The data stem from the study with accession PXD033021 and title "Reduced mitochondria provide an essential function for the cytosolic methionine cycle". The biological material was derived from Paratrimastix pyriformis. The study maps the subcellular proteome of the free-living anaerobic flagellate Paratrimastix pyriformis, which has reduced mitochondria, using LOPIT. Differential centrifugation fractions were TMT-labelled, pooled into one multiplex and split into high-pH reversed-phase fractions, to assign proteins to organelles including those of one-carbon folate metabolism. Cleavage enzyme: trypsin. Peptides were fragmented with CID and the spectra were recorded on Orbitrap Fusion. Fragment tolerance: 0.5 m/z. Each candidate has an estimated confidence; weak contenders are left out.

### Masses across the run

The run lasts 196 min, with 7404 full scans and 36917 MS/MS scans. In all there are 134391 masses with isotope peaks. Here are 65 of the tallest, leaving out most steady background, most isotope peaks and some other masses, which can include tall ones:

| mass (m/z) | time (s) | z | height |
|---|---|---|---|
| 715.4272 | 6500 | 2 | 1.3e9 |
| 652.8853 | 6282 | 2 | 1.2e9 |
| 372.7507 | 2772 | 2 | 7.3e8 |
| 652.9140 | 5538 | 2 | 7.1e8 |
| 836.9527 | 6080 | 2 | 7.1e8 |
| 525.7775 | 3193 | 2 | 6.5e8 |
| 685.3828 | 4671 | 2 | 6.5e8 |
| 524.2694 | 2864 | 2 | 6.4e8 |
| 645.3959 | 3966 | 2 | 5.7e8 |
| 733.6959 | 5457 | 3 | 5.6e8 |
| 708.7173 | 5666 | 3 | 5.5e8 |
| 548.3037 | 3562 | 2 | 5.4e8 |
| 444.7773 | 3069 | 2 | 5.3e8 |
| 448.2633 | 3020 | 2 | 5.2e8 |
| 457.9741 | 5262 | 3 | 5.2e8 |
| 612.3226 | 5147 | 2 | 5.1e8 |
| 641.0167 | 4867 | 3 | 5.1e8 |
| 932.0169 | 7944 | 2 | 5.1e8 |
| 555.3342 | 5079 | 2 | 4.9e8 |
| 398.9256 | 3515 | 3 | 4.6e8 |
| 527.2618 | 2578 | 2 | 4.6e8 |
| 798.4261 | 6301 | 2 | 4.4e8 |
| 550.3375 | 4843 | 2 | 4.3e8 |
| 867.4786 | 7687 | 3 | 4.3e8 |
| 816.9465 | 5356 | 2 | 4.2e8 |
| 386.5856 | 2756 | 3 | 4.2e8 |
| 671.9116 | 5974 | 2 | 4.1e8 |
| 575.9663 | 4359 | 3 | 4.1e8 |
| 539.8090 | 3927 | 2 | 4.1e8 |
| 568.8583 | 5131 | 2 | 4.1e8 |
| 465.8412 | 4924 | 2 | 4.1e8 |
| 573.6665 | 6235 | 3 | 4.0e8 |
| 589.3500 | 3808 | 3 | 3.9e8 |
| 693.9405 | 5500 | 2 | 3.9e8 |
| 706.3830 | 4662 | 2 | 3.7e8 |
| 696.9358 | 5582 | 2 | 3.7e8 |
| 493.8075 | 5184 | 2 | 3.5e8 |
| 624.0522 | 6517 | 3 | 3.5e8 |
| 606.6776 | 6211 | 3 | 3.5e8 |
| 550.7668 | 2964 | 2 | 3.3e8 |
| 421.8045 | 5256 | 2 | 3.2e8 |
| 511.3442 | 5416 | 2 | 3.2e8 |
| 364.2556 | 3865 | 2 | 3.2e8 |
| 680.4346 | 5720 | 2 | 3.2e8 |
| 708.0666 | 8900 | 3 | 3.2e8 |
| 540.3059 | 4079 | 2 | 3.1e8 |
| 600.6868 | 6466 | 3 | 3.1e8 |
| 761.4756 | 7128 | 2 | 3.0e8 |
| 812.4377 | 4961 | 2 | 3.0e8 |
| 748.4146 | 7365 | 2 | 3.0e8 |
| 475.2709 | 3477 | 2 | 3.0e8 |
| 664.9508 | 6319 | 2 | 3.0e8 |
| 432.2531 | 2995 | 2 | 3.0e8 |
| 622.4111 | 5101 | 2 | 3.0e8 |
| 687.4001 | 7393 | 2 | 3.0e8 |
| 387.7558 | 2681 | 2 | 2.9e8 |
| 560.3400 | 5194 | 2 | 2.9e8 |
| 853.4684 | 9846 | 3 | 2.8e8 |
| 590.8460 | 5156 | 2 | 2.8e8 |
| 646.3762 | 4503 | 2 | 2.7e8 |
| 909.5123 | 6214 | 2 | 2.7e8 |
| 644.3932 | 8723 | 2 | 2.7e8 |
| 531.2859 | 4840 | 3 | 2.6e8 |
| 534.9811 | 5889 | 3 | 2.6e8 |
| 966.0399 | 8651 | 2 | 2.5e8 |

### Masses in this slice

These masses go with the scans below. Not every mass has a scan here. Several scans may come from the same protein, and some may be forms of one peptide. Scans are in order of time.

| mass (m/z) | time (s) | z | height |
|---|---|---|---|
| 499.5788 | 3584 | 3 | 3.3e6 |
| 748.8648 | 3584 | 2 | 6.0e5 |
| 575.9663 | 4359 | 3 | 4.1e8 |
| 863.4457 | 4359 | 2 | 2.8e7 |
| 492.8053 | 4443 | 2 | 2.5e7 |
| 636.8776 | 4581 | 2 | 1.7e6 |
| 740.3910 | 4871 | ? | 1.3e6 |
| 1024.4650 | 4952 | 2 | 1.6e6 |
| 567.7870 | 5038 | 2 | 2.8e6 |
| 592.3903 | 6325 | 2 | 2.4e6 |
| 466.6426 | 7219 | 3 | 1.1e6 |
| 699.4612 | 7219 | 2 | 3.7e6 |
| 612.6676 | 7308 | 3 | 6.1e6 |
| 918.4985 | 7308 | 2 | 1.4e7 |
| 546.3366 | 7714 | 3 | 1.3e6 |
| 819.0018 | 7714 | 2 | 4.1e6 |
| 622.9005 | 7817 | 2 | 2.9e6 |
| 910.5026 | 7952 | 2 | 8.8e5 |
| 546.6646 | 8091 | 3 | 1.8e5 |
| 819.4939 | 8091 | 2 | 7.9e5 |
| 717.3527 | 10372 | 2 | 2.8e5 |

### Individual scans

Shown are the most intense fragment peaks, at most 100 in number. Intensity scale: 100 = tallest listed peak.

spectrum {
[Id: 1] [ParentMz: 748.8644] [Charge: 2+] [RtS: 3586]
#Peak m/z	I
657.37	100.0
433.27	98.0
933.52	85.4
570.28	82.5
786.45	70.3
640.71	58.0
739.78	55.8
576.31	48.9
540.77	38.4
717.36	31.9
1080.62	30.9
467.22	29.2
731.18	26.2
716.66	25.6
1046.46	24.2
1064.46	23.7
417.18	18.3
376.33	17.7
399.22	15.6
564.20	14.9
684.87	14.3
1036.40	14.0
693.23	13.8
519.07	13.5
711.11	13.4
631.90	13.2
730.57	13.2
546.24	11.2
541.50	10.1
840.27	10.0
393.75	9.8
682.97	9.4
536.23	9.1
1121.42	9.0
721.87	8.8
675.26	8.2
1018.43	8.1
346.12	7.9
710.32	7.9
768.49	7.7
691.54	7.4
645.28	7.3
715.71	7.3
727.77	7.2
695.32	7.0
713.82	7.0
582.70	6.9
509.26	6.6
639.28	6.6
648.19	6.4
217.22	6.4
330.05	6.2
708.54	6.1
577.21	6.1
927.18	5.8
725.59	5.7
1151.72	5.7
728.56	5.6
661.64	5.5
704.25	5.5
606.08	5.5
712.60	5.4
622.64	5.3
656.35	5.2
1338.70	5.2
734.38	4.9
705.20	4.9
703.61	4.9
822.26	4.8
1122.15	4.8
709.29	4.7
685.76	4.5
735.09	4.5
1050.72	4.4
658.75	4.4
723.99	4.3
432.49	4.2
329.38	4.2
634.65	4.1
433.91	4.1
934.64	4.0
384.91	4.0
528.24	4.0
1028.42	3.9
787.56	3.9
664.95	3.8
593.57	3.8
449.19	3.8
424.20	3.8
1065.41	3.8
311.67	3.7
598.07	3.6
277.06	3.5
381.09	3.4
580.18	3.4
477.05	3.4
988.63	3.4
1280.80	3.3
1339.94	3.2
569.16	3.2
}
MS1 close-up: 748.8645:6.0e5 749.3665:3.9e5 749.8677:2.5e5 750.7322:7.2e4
Matched peaks: {"y1": 376.33, "y2": 433.27, "y3": 570.28, "y4": 657.37, "y5": 786.45, "y5²⁺": 393.75, "y6": 933.52, "y6²⁺": 467.22, "y7": 1080.62, "y7²⁺": 540.77, "y8": 1151.72, "y8²⁺": 576.31, "y9": 1280.80, "y9²⁺": 640.71, "b2": 217.22, "b3": 346.12, "b4": 417.18, "b5": 564.20, "b7": 840.27, "b9": 1064.46, "b10": 1121.42, "y5-H2O": 768.49, "y9-H2O²⁺": 631.90, "b4-H2O": 399.22, "b5-H2O": 546.24, "b6-H2O": 693.23, "b7-H2O": 822.26, "b9-H2O": 1046.46, "a5": 536.23, "precursor-H2O²⁺": 739.78, "y5 13C": 787.56, "y6 13C": 934.64, "b9 13C": 1065.41}
Sequence: SEEAFFESHGK(tmt)
P(correct): 99%
From: 60S ribosomal protein L6-B (PAPYR_9642, A0ABQ8UDH0)

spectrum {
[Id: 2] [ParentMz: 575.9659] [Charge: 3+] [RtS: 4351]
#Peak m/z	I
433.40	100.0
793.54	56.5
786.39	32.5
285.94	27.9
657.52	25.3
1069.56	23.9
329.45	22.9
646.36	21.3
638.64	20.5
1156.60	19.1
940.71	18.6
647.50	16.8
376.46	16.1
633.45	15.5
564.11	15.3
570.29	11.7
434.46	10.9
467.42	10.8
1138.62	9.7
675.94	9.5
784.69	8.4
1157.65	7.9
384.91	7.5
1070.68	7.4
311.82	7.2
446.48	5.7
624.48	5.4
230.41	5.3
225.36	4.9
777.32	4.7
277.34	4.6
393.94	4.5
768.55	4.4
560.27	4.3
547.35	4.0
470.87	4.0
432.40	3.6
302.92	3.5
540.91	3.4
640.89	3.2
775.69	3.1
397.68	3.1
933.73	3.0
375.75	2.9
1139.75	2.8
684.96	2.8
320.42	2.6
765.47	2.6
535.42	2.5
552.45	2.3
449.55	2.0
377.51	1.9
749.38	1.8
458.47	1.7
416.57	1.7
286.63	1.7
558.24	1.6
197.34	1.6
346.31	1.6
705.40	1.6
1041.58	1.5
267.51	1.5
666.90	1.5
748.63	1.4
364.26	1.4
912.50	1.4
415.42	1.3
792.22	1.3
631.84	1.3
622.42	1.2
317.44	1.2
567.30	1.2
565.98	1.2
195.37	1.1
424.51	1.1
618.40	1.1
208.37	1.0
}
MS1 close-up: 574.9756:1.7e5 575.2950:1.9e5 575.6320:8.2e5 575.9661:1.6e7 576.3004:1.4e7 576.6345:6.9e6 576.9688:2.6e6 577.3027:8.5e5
Compared with scan 1, the neutral mass is about 229.16 Da heavier. Recurring here: scan 1's y2, y4, y5, y5²⁺, y6, y6²⁺, y7²⁺ and y9²⁺. Moved by the same mass: scan 1's b2 to 446.48, b4 to 646.36, b5 to 793.54, b7 to 1069.56.
Matched peaks: {"y1": 376.46, "y2": 433.40, "y3²⁺": 285.94, "y4": 657.52, "y4²⁺": 329.45, "y5": 786.39, "y5²⁺": 393.94, "y6": 933.73, "y6²⁺": 467.42, "y7²⁺": 540.91, "y9²⁺": 640.89, "b2": 446.48, "b4": 646.36, "b5": 793.54, "b6": 940.71, "b7": 1069.56, "b7²⁺": 535.42, "b8": 1156.60, "b10²⁺": 675.94, "y3-H2O": 552.45, "y5-H2O": 768.55, "b8-H2O": 1138.62, "b9-H2O²⁺": 638.64, "a3": 547.35, "y1 13C": 377.51, "y2 13C": 434.46, "b7 13C": 1070.68, "b8-H2O 13C": 1139.75, "b8 13C": 1157.65}
Sequence: (tmt)-SEEAFFESHGK(tmt)
P(correct): 99%
From: 60S ribosomal protein L6-B (PAPYR_9642, A0ABQ8UDH0)

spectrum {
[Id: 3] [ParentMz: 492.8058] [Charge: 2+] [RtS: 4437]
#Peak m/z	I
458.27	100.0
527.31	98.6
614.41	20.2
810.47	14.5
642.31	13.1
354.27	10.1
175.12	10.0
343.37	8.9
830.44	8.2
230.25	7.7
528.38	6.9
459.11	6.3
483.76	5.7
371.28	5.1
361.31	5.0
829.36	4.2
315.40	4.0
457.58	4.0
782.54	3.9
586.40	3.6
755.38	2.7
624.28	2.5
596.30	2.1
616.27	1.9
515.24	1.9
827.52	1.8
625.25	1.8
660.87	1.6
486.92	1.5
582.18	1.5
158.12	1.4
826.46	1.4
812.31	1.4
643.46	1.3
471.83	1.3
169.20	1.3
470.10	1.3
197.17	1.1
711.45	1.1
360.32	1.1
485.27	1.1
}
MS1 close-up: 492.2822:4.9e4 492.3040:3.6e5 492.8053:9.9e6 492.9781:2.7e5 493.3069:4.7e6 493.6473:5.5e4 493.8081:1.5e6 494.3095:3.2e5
Matched peaks: {"y1": 175.12, "y3": 371.28, "y5": 527.31, "y6": 642.31, "b1": 343.37, "b2": 458.27, "b4": 614.41, "b5": 711.45, "b6": 810.47, "y3-NH3": 354.27, "y6-H2O": 624.28, "b4-H2O": 596.30, "a1": 315.40, "a4": 586.40, "a6": 782.54, "precursor-H2O²⁺": 483.76, "b2 13C": 459.11, "y5 13C": 528.38, "y6 13C": 643.46}
Sequence: (tmt)-LN(deam)GVPVR
P(correct): 99%
From: 60S ribosomal protein L6-B (PAPYR_9642, A0ABQ8UDH0)

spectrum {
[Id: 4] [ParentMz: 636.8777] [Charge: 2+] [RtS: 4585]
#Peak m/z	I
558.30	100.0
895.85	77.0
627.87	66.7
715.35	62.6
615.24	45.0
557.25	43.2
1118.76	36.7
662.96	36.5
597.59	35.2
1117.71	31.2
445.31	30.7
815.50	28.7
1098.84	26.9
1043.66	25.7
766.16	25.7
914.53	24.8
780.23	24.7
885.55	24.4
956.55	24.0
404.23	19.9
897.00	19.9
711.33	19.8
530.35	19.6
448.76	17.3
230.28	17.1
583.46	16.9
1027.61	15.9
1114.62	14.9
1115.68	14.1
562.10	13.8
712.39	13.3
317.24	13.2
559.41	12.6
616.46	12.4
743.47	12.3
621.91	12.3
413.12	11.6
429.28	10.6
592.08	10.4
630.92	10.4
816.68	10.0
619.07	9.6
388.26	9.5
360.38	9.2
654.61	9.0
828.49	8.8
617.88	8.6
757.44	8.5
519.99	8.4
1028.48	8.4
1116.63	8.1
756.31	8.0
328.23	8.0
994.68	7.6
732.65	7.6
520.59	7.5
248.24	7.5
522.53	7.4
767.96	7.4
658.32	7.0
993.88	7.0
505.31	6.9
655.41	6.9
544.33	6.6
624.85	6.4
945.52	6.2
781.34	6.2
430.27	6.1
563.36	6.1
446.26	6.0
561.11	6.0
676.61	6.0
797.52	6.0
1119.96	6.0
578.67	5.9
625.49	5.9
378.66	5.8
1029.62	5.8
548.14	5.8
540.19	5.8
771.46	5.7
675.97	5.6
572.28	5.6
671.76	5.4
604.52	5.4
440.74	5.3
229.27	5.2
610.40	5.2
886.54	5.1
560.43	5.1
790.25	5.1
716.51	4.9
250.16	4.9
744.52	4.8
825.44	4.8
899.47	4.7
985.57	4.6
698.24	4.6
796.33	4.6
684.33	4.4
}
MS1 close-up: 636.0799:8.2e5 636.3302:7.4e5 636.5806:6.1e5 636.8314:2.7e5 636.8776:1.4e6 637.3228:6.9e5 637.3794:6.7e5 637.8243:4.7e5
Matched peaks: {"y4": 430.27, "y7": 715.35, "y8": 828.49, "y9": 885.55, "y10": 956.55, "b1": 317.24, "b2": 388.26, "b3": 445.31, "b4": 558.30, "b5": 655.41, "b6": 756.31, "b8": 914.53, "b9": 1027.61, "b7-H2O": 825.44, "a2": 360.38, "a4": 530.35, "a7": 815.50, "precursor-H2O²⁺": 627.87, "b3 13C": 446.26, "b4 13C": 559.41, "y7 13C": 716.51, "b9 13C": 1028.48}
Sequence: (tmt)-SAGLPTSALAR
P(correct): 99%
From: Eukaryotic peptide chain release factor GTP-binding subunit ERF3A (PAPYR_1343, A0ABQ8USP8)

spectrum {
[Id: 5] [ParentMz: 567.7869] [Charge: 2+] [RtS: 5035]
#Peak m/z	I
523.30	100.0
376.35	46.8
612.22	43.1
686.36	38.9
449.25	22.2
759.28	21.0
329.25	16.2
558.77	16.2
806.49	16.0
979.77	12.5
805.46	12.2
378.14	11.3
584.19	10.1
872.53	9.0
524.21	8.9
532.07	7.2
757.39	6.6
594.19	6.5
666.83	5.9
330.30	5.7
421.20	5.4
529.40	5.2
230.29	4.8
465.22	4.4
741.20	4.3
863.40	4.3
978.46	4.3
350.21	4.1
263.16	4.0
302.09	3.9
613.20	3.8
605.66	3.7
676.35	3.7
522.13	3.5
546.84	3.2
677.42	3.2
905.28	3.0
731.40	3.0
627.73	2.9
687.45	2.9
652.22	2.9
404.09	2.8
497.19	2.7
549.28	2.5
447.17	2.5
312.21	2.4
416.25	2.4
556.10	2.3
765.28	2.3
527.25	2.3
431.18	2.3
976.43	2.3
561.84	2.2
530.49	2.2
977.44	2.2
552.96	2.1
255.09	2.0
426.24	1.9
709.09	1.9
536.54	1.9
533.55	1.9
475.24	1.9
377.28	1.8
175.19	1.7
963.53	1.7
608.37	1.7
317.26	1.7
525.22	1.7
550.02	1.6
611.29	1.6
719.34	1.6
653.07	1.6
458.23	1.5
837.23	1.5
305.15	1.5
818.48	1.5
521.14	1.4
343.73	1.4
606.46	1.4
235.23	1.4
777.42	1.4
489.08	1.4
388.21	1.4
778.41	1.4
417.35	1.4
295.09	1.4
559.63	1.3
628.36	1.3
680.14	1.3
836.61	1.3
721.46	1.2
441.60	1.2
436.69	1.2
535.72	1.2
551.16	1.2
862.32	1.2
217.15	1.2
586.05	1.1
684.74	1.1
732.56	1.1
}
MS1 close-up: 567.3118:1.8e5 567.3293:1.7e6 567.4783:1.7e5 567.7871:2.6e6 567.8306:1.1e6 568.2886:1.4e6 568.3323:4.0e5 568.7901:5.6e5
Matched peaks: {"y1": 376.35, "y2": 523.30, "y3": 686.36, "y4": 757.39, "y5": 872.53, "b2": 263.16, "b3": 378.14, "b4": 449.25, "b5": 612.22, "b6": 759.28, "b4-H2O": 431.18, "b5-H2O": 594.19, "b6-H2O": 741.20, "a3": 350.21, "a4": 421.20, "a5": 584.19, "precursor-H2O²⁺": 558.77, "y1 13C": 377.28, "y2 13C": 524.21, "b5 13C": 613.20, "y3 13C": 687.45}
Sequence: FDDAYFK(tmt)
P(correct): 95%
From: 60S ribosomal protein L6-B (PAPYR_9642, A0ABQ8UDH0)

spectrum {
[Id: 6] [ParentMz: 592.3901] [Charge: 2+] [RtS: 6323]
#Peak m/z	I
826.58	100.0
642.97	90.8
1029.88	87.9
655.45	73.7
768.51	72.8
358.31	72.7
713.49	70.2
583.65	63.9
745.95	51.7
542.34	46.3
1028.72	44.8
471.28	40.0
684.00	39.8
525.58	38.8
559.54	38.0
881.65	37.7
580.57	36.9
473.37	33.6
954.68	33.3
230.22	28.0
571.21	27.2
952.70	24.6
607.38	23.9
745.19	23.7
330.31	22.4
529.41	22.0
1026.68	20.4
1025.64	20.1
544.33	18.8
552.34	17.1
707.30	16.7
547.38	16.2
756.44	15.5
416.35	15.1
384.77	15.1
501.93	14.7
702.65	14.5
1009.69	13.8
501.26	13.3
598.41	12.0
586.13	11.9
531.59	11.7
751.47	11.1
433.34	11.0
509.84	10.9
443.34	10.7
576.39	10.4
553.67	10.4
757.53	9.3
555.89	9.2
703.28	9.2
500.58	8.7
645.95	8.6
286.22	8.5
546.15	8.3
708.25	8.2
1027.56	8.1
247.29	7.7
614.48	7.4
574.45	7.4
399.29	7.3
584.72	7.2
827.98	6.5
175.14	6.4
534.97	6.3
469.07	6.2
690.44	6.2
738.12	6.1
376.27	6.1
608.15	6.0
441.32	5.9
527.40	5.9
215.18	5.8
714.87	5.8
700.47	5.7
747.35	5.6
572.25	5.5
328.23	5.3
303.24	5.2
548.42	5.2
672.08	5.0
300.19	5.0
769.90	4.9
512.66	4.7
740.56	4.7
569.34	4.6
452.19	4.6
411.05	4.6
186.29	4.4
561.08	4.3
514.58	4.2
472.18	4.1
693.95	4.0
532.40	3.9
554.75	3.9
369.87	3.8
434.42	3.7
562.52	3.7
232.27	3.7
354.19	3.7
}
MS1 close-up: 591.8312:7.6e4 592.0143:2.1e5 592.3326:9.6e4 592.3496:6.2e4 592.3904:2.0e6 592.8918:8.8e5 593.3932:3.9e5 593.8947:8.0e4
Matched peaks: {"y1": 175.14, "y2": 232.27, "y3": 303.24, "y4": 416.35, "y5": 529.41, "y7": 713.49, "y8": 826.58, "b1": 358.31, "b2": 471.28, "b3": 542.34, "b4": 655.45, "b5": 768.51, "b6": 881.65, "b7": 952.70, "b8": 1009.69, "y2-NH3": 215.18, "y3-NH3": 286.22, "y4-NH3": 399.29, "b5-NH3": 751.47, "a1": 330.31, "a2": 443.34, "a5": 740.56, "precursor-H2O²⁺": 583.65, "b2 13C": 472.18}
Sequence: (tmt)-QIAIILAGR
P(correct): 99%
From: 60S ribosomal protein L6-B (PAPYR_9642, A0ABQ8UDH0)

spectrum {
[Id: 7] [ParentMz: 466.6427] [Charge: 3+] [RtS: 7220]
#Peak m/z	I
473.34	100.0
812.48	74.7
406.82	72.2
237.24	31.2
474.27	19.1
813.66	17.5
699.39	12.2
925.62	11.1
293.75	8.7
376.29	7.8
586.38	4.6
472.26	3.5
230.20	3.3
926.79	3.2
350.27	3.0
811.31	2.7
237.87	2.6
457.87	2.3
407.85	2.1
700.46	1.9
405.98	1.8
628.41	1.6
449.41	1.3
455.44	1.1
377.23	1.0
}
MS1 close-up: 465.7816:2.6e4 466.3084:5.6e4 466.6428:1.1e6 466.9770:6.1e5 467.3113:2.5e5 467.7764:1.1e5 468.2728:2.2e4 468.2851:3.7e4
Matched peaks: {"y1": 376.29, "y2": 473.34, "y2²⁺": 237.24, "y3": 586.38, "y3²⁺": 293.75, "b4": 628.41, "b6": 812.48, "b6²⁺": 406.82, "b7": 925.62, "b5 or y4": 699.39, "y1 13C": 377.23, "y2 13C": 474.27, "b6 13C": 813.66, "b7 13C": 926.79}
Sequence: (tmt)-VLDAALLPK(tmt)
P(correct): 99%
From: 60S ribosomal protein L6-B (PAPYR_9642, A0ABQ8UDH0)

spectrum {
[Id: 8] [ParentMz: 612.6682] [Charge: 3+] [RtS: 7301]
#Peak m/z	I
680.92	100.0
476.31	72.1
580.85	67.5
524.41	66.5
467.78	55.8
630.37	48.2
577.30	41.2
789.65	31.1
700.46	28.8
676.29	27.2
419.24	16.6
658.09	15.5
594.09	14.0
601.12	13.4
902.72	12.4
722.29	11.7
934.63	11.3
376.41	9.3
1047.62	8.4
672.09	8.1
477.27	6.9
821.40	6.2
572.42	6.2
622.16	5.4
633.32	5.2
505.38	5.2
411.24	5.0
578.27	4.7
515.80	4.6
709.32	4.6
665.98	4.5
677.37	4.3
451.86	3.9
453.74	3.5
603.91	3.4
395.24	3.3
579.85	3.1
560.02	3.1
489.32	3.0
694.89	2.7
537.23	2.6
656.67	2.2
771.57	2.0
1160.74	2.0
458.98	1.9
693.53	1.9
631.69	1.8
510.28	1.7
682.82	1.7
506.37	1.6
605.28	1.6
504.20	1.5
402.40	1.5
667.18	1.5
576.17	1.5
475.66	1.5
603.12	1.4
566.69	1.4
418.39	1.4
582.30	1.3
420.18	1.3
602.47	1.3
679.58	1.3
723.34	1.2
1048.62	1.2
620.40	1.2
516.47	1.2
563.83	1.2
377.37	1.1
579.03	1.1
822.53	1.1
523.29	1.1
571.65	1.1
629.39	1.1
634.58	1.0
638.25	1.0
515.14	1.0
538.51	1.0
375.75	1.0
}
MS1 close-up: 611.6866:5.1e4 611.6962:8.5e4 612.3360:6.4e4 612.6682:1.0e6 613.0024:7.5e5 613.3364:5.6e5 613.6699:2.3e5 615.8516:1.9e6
Matched peaks: {"y3": 419.24, "y4": 476.31, "y5": 577.30, "y6": 676.29, "y7": 789.65, "y7²⁺": 395.24, "y8": 902.72, "y8²⁺": 451.86, "y12²⁺": 665.98, "b5": 821.40, "b6": 934.63, "b6²⁺": 467.78, "b7": 1047.62, "b7²⁺": 524.41, "b8²⁺": 580.85, "b9²⁺": 630.37, "b10²⁺": 680.92, "y7-H2O": 771.57, "b10-H2O²⁺": 672.09, "b11-H2O²⁺": 700.46, "y3 13C": 420.18, "y4 13C": 477.27, "y5 13C": 578.27, "y6 13C": 677.37, "b5 13C": 822.53, "b7 13C": 1048.62}
Sequence: (tmt)-EM(ox)SNNLLLVTGPFR
P(correct): 99%
From: 60S ribosomal protein L6-B (PAPYR_9642, A0ABQ8UDH0)

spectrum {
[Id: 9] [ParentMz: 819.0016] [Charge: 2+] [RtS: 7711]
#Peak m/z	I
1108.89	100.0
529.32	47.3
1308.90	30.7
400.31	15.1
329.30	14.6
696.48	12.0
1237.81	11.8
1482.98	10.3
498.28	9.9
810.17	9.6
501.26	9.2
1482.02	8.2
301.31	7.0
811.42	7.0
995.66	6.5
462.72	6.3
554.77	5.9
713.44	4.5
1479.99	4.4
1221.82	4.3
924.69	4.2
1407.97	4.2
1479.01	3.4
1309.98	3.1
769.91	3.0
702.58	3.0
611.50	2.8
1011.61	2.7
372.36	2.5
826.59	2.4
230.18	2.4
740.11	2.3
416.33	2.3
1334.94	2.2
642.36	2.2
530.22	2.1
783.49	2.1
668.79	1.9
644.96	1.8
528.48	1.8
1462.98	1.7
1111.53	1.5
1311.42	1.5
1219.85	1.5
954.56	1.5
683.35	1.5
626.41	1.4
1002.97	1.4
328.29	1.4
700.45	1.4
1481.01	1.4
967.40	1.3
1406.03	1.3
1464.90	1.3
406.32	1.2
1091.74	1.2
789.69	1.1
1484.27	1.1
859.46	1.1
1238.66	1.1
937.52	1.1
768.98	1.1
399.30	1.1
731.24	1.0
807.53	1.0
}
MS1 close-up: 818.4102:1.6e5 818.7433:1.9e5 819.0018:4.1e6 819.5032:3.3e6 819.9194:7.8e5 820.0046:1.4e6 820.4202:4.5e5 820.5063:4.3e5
Relative to scan 6, the neutral mass is about 453.22 Da heavier. Shared peaks include that scan's y4, y7 and y8. Shifted by that mass: that scan's b1 to 811.42 (b6 here), b2 to 924.69 (b7 here), b3 to 995.66 (b8 here), b5 to 1221.82 (b10 here), b6 to 1334.94 (b11 here).
Matched peaks: {"y4": 416.33, "y6": 642.36, "y7": 713.44, "y8": 826.59, "y10": 1011.61, "y11": 1108.89, "y12": 1237.81, "y13": 1308.90, "b1": 329.30, "b2": 400.31, "b6": 811.42, "b7": 924.69, "b8": 995.66, "b10": 1221.82, "b11": 1334.94, "y7-NH3": 696.48, "a1": 301.31, "a2": 372.36, "a3": 501.26, "a6": 783.49, "y5 or b3": 529.32, "precursor-H2O²⁺": 810.17, "y12 13C": 1238.66, "y13 13C": 1309.98}
Sequence: (tmt)-VAEPGQIAIILAGR
P(correct): 99%
From: 60S ribosomal protein L6-B (PAPYR_9642, A0ABQ8UDH0)

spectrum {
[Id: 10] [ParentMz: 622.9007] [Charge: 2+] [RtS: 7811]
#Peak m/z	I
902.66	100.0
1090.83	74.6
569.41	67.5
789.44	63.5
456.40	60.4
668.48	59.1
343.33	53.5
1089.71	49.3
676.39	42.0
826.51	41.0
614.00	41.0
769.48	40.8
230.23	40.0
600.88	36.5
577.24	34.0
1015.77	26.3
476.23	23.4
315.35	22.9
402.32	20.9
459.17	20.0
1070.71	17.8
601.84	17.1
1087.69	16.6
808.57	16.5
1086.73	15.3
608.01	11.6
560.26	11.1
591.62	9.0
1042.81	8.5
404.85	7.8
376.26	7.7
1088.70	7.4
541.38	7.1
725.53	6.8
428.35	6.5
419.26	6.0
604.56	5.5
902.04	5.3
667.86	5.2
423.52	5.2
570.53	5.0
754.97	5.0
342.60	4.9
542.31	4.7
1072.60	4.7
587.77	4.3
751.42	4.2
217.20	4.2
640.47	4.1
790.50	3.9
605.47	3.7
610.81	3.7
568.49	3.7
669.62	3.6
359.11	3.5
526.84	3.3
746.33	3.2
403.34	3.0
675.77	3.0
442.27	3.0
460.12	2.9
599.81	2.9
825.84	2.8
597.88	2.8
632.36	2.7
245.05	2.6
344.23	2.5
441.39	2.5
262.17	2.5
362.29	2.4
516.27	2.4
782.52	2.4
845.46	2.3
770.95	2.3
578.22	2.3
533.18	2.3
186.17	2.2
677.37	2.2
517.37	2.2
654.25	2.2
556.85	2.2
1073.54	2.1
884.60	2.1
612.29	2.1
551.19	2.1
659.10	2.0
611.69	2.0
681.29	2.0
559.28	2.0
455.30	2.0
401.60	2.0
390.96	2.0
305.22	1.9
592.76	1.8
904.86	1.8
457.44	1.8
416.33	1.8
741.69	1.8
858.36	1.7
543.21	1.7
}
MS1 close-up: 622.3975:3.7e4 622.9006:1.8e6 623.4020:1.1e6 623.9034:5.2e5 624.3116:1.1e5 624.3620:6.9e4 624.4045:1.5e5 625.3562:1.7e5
Compared with scan 8, this peptide measures about 591.20 Da lighter. Recurring here: that scan's y3, y4, y5, y6, y7 and y8. Shifted by that mass: that scan's b6 to 343.33 (b1 here), b7 to 456.40 (b2 here).
Matched peaks: {"y3": 419.26, "y4": 476.23, "y5": 577.24, "y6": 676.39, "y7": 789.44, "y8": 902.66, "b1": 343.33, "b2": 456.40, "b3": 569.41, "b4": 668.48, "b5": 769.48, "b6": 826.51, "b8": 1070.71, "y4-NH3": 459.17, "y5-H2O": 559.28, "y5-NH3": 560.26, "y8-H2O": 884.60, "b5-H2O": 751.42, "b6-H2O": 808.57, "a1": 315.35, "a2": 428.35, "a3": 541.38, "a4": 640.47, "precursor-H2O²⁺": 614.00, "b2 13C": 457.44, "y4-NH3 13C": 460.12, "b3 13C": 570.53, "y5 13C": 578.22, "b4 13C": 669.62, "y6 13C": 677.37, "y7 13C": 790.50}
Sequence: (tmt)-LLLVTGPFR
P(correct): 99%
From: 60S ribosomal protein L6-B (PAPYR_9642, A0ABQ8UDH0)

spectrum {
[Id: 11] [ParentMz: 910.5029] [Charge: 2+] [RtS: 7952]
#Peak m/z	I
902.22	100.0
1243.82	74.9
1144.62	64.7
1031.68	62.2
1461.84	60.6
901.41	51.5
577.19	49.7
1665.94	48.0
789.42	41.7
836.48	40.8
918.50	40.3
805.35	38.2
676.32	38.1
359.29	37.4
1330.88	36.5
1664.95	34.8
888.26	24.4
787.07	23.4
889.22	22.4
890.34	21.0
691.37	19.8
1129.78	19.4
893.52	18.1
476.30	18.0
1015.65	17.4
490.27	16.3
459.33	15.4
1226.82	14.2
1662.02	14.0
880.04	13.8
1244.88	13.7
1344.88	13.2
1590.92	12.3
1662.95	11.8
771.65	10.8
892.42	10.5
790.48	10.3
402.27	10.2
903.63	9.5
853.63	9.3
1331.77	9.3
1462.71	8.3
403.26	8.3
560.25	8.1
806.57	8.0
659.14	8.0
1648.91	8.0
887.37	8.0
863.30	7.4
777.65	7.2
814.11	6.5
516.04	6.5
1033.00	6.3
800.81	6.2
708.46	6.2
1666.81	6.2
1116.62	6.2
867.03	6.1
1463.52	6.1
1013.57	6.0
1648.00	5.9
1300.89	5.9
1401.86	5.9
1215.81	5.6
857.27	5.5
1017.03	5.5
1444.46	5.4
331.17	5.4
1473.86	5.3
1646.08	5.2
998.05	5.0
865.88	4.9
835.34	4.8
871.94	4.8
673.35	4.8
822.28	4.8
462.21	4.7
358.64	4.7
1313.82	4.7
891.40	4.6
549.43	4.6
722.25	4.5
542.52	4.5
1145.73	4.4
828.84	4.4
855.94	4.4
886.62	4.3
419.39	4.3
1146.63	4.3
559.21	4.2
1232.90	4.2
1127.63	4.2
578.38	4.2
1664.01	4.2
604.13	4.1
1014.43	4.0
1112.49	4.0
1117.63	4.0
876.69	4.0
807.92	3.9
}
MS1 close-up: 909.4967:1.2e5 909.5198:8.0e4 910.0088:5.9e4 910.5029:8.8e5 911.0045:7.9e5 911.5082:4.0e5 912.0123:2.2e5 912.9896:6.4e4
Against scan 8, this peptide measures about 15.99 Da lighter. Shared peaks include scan 8's y3, y4, y6 and y7. Moved by the same mass: that scan's b5 to 805.35, b6 to 918.50, b7 to 1031.68.
Matched peaks: {"y3": 419.39, "y4": 476.30, "y6": 676.32, "y7": 789.42, "y9": 1015.65, "y10": 1129.78, "y11": 1243.82, "y12": 1330.88, "y13": 1461.84, "b1": 359.29, "b2": 490.27, "b4": 691.37, "b5": 805.35, "b6": 918.50, "b7": 1031.68, "b8": 1144.62, "b10": 1344.88, "b11": 1401.86, "b13": 1646.08, "y3-NH3": 402.27, "y4-NH3": 459.33, "y12-NH3": 1313.82, "b4-H2O": 673.35, "b7-H2O": 1013.57, "b8-NH3": 1127.63, "a1": 331.17, "a2": 462.21, "a3": 549.43, "a8": 1116.62, "a9": 1215.81, "y5-NH3 or b3-NH3": 560.25, "b3 or y5": 577.19, "y11-NH3 or b9-NH3": 1226.82, "precursor-H2O²⁺": 901.41, "y7 13C": 790.48, "b8 13C": 1145.73, "y11 13C": 1244.88, "y12 13C": 1331.77, "y13 13C": 1462.71}
Sequence: (tmt)-EMSNNLLLVTGPFR
P(correct): 99%
From: 60S ribosomal protein L6-B (PAPYR_9642, A0ABQ8UDH0)

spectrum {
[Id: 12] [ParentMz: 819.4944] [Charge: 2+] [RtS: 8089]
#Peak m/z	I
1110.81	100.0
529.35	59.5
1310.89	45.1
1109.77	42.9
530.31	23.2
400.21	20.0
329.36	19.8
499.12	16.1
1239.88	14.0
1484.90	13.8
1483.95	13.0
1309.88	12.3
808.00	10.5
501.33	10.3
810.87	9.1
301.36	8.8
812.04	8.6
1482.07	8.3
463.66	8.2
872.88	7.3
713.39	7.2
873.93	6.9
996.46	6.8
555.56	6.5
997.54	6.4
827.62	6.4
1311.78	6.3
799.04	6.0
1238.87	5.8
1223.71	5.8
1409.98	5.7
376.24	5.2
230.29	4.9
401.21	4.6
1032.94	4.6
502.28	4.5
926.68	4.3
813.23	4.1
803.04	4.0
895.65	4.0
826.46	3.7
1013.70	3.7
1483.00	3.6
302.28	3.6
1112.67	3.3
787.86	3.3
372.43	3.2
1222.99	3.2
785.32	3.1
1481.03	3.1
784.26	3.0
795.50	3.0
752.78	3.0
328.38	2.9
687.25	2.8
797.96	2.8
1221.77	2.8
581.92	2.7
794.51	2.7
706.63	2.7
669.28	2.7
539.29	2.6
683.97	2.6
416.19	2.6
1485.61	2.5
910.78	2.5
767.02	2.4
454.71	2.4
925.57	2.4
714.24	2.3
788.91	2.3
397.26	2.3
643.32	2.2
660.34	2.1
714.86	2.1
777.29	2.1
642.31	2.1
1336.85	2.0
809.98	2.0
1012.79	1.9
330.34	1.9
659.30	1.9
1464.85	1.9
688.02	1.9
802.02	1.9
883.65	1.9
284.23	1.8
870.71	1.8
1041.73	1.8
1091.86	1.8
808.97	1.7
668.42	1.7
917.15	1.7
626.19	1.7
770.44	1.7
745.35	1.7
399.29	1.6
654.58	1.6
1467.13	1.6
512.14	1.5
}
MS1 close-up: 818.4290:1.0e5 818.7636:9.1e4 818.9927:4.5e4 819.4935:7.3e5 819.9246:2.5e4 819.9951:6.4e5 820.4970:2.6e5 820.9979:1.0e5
Compared with scan 9, the neutral mass is about 0.99 Da heavier. Shared peaks include scan 9's b1, b2, y4, y6, y7 and y8.
Matched peaks: {"y4": 416.19, "y6": 642.31, "y7": 713.39, "y8": 826.46, "y11": 1109.77, "y12": 1238.87, "y13": 1309.88, "b1": 329.36, "b2": 400.21, "b7": 925.57, "b8": 996.46, "y12-NH3": 1221.77, "b6-H2O": 794.51, "b6-NH3": 795.50, "a1": 301.36, "a2": 372.43, "a3": 501.33, "y5 or b3": 529.35, "b2 13C": 401.21, "y7 13C": 714.24}
Sequence: (tmt)-VAEPGQ(deam)IAIILAGR
P(correct): 95%
From: 60S ribosomal protein L6-B (PAPYR_9642, A0ABQ8UDH0)

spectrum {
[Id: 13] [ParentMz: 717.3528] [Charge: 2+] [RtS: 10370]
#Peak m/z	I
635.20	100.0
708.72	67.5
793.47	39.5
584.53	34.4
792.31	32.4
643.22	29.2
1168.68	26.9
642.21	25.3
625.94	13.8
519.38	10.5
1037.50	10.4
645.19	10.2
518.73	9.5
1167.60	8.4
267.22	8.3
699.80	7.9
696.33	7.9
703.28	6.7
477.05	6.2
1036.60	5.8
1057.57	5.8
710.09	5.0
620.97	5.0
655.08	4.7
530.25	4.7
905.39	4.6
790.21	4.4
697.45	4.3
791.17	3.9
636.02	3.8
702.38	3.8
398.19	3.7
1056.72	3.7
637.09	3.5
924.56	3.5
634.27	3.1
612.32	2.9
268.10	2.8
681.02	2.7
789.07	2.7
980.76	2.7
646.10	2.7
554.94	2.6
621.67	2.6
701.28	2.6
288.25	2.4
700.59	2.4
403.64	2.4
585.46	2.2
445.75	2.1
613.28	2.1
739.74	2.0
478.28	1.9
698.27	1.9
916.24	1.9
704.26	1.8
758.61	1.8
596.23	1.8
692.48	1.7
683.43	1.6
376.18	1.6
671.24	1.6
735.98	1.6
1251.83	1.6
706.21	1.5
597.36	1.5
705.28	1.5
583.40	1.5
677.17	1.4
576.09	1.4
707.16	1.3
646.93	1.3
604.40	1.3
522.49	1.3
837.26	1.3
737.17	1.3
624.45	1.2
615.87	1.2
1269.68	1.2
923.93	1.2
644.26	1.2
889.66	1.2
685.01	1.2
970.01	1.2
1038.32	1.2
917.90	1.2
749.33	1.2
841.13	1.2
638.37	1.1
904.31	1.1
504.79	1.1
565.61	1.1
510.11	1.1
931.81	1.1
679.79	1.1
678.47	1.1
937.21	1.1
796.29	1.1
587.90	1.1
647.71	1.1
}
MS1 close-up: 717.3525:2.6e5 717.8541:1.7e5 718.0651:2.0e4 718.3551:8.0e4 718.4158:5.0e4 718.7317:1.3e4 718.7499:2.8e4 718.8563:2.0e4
Matched peaks: none made
Sequence: no confident match

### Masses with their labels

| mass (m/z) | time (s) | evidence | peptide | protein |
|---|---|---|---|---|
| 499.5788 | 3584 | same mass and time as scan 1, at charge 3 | SEEAFFESHGK(tmt) | 60S ribosomal protein L6-B (A0ABQ8UDH0) |
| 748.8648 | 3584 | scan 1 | SEEAFFESHGK(tmt) | 60S ribosomal protein L6-B (A0ABQ8UDH0) |
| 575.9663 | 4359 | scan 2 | (tmt)-SEEAFFESHGK(tmt) | 60S ribosomal protein L6-B (A0ABQ8UDH0) |
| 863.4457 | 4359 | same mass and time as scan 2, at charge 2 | (tmt)-SEEAFFESHGK(tmt) | 60S ribosomal protein L6-B (A0ABQ8UDH0) |
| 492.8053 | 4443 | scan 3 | (tmt)-LN(deam)GVPVR | 60S ribosomal protein L6-B (A0ABQ8UDH0) |
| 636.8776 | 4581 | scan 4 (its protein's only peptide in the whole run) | (tmt)-SAGLPTSALAR | Eukaryotic peptide chain release factor GTP-binding subunit ERF3A (A0ABQ8USP8) (rests on one peptide) |
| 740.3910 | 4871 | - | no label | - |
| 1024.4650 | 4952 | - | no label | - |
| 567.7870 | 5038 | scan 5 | FDDAYFK(tmt) | 60S ribosomal protein L6-B (A0ABQ8UDH0) |
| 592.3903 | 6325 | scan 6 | (tmt)-QIAIILAGR | 60S ribosomal protein L6-B (A0ABQ8UDH0) |
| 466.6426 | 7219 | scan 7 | (tmt)-VLDAALLPK(tmt) | 60S ribosomal protein L6-B (A0ABQ8UDH0) |
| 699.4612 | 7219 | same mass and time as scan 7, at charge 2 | (tmt)-VLDAALLPK(tmt) | 60S ribosomal protein L6-B (A0ABQ8UDH0) |
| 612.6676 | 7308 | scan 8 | (tmt)-EM(ox)SNNLLLVTGPFR | 60S ribosomal protein L6-B (A0ABQ8UDH0) |
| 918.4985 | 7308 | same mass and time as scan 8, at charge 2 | (tmt)-EM(ox)SNNLLLVTGPFR | 60S ribosomal protein L6-B (A0ABQ8UDH0) |
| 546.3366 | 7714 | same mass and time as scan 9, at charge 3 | (tmt)-VAEPGQIAIILAGR | 60S ribosomal protein L6-B (A0ABQ8UDH0) |
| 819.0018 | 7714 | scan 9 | (tmt)-VAEPGQIAIILAGR | 60S ribosomal protein L6-B (A0ABQ8UDH0) |
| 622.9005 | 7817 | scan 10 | (tmt)-LLLVTGPFR | 60S ribosomal protein L6-B (A0ABQ8UDH0) |
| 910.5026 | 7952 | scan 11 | (tmt)-EMSNNLLLVTGPFR | 60S ribosomal protein L6-B (A0ABQ8UDH0) |
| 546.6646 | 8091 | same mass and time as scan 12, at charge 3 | (tmt)-VAEPGQ(deam)IAIILAGR | 60S ribosomal protein L6-B (A0ABQ8UDH0) |
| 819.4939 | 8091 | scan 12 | (tmt)-VAEPGQ(deam)IAIILAGR | 60S ribosomal protein L6-B (A0ABQ8UDH0) |
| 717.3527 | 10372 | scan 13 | no label | - |

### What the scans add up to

- Scans 1, 2, 3, 5, 6, 7, 8, 9, 10, 11 and 12: 8 peptides of 60S ribosomal protein L6-B (PAPYR_9642, A0ABQ8UDH0). These scans cover residues 2-15, 26-46, 70-76, 85-95 and 110-118 of its 145 residues.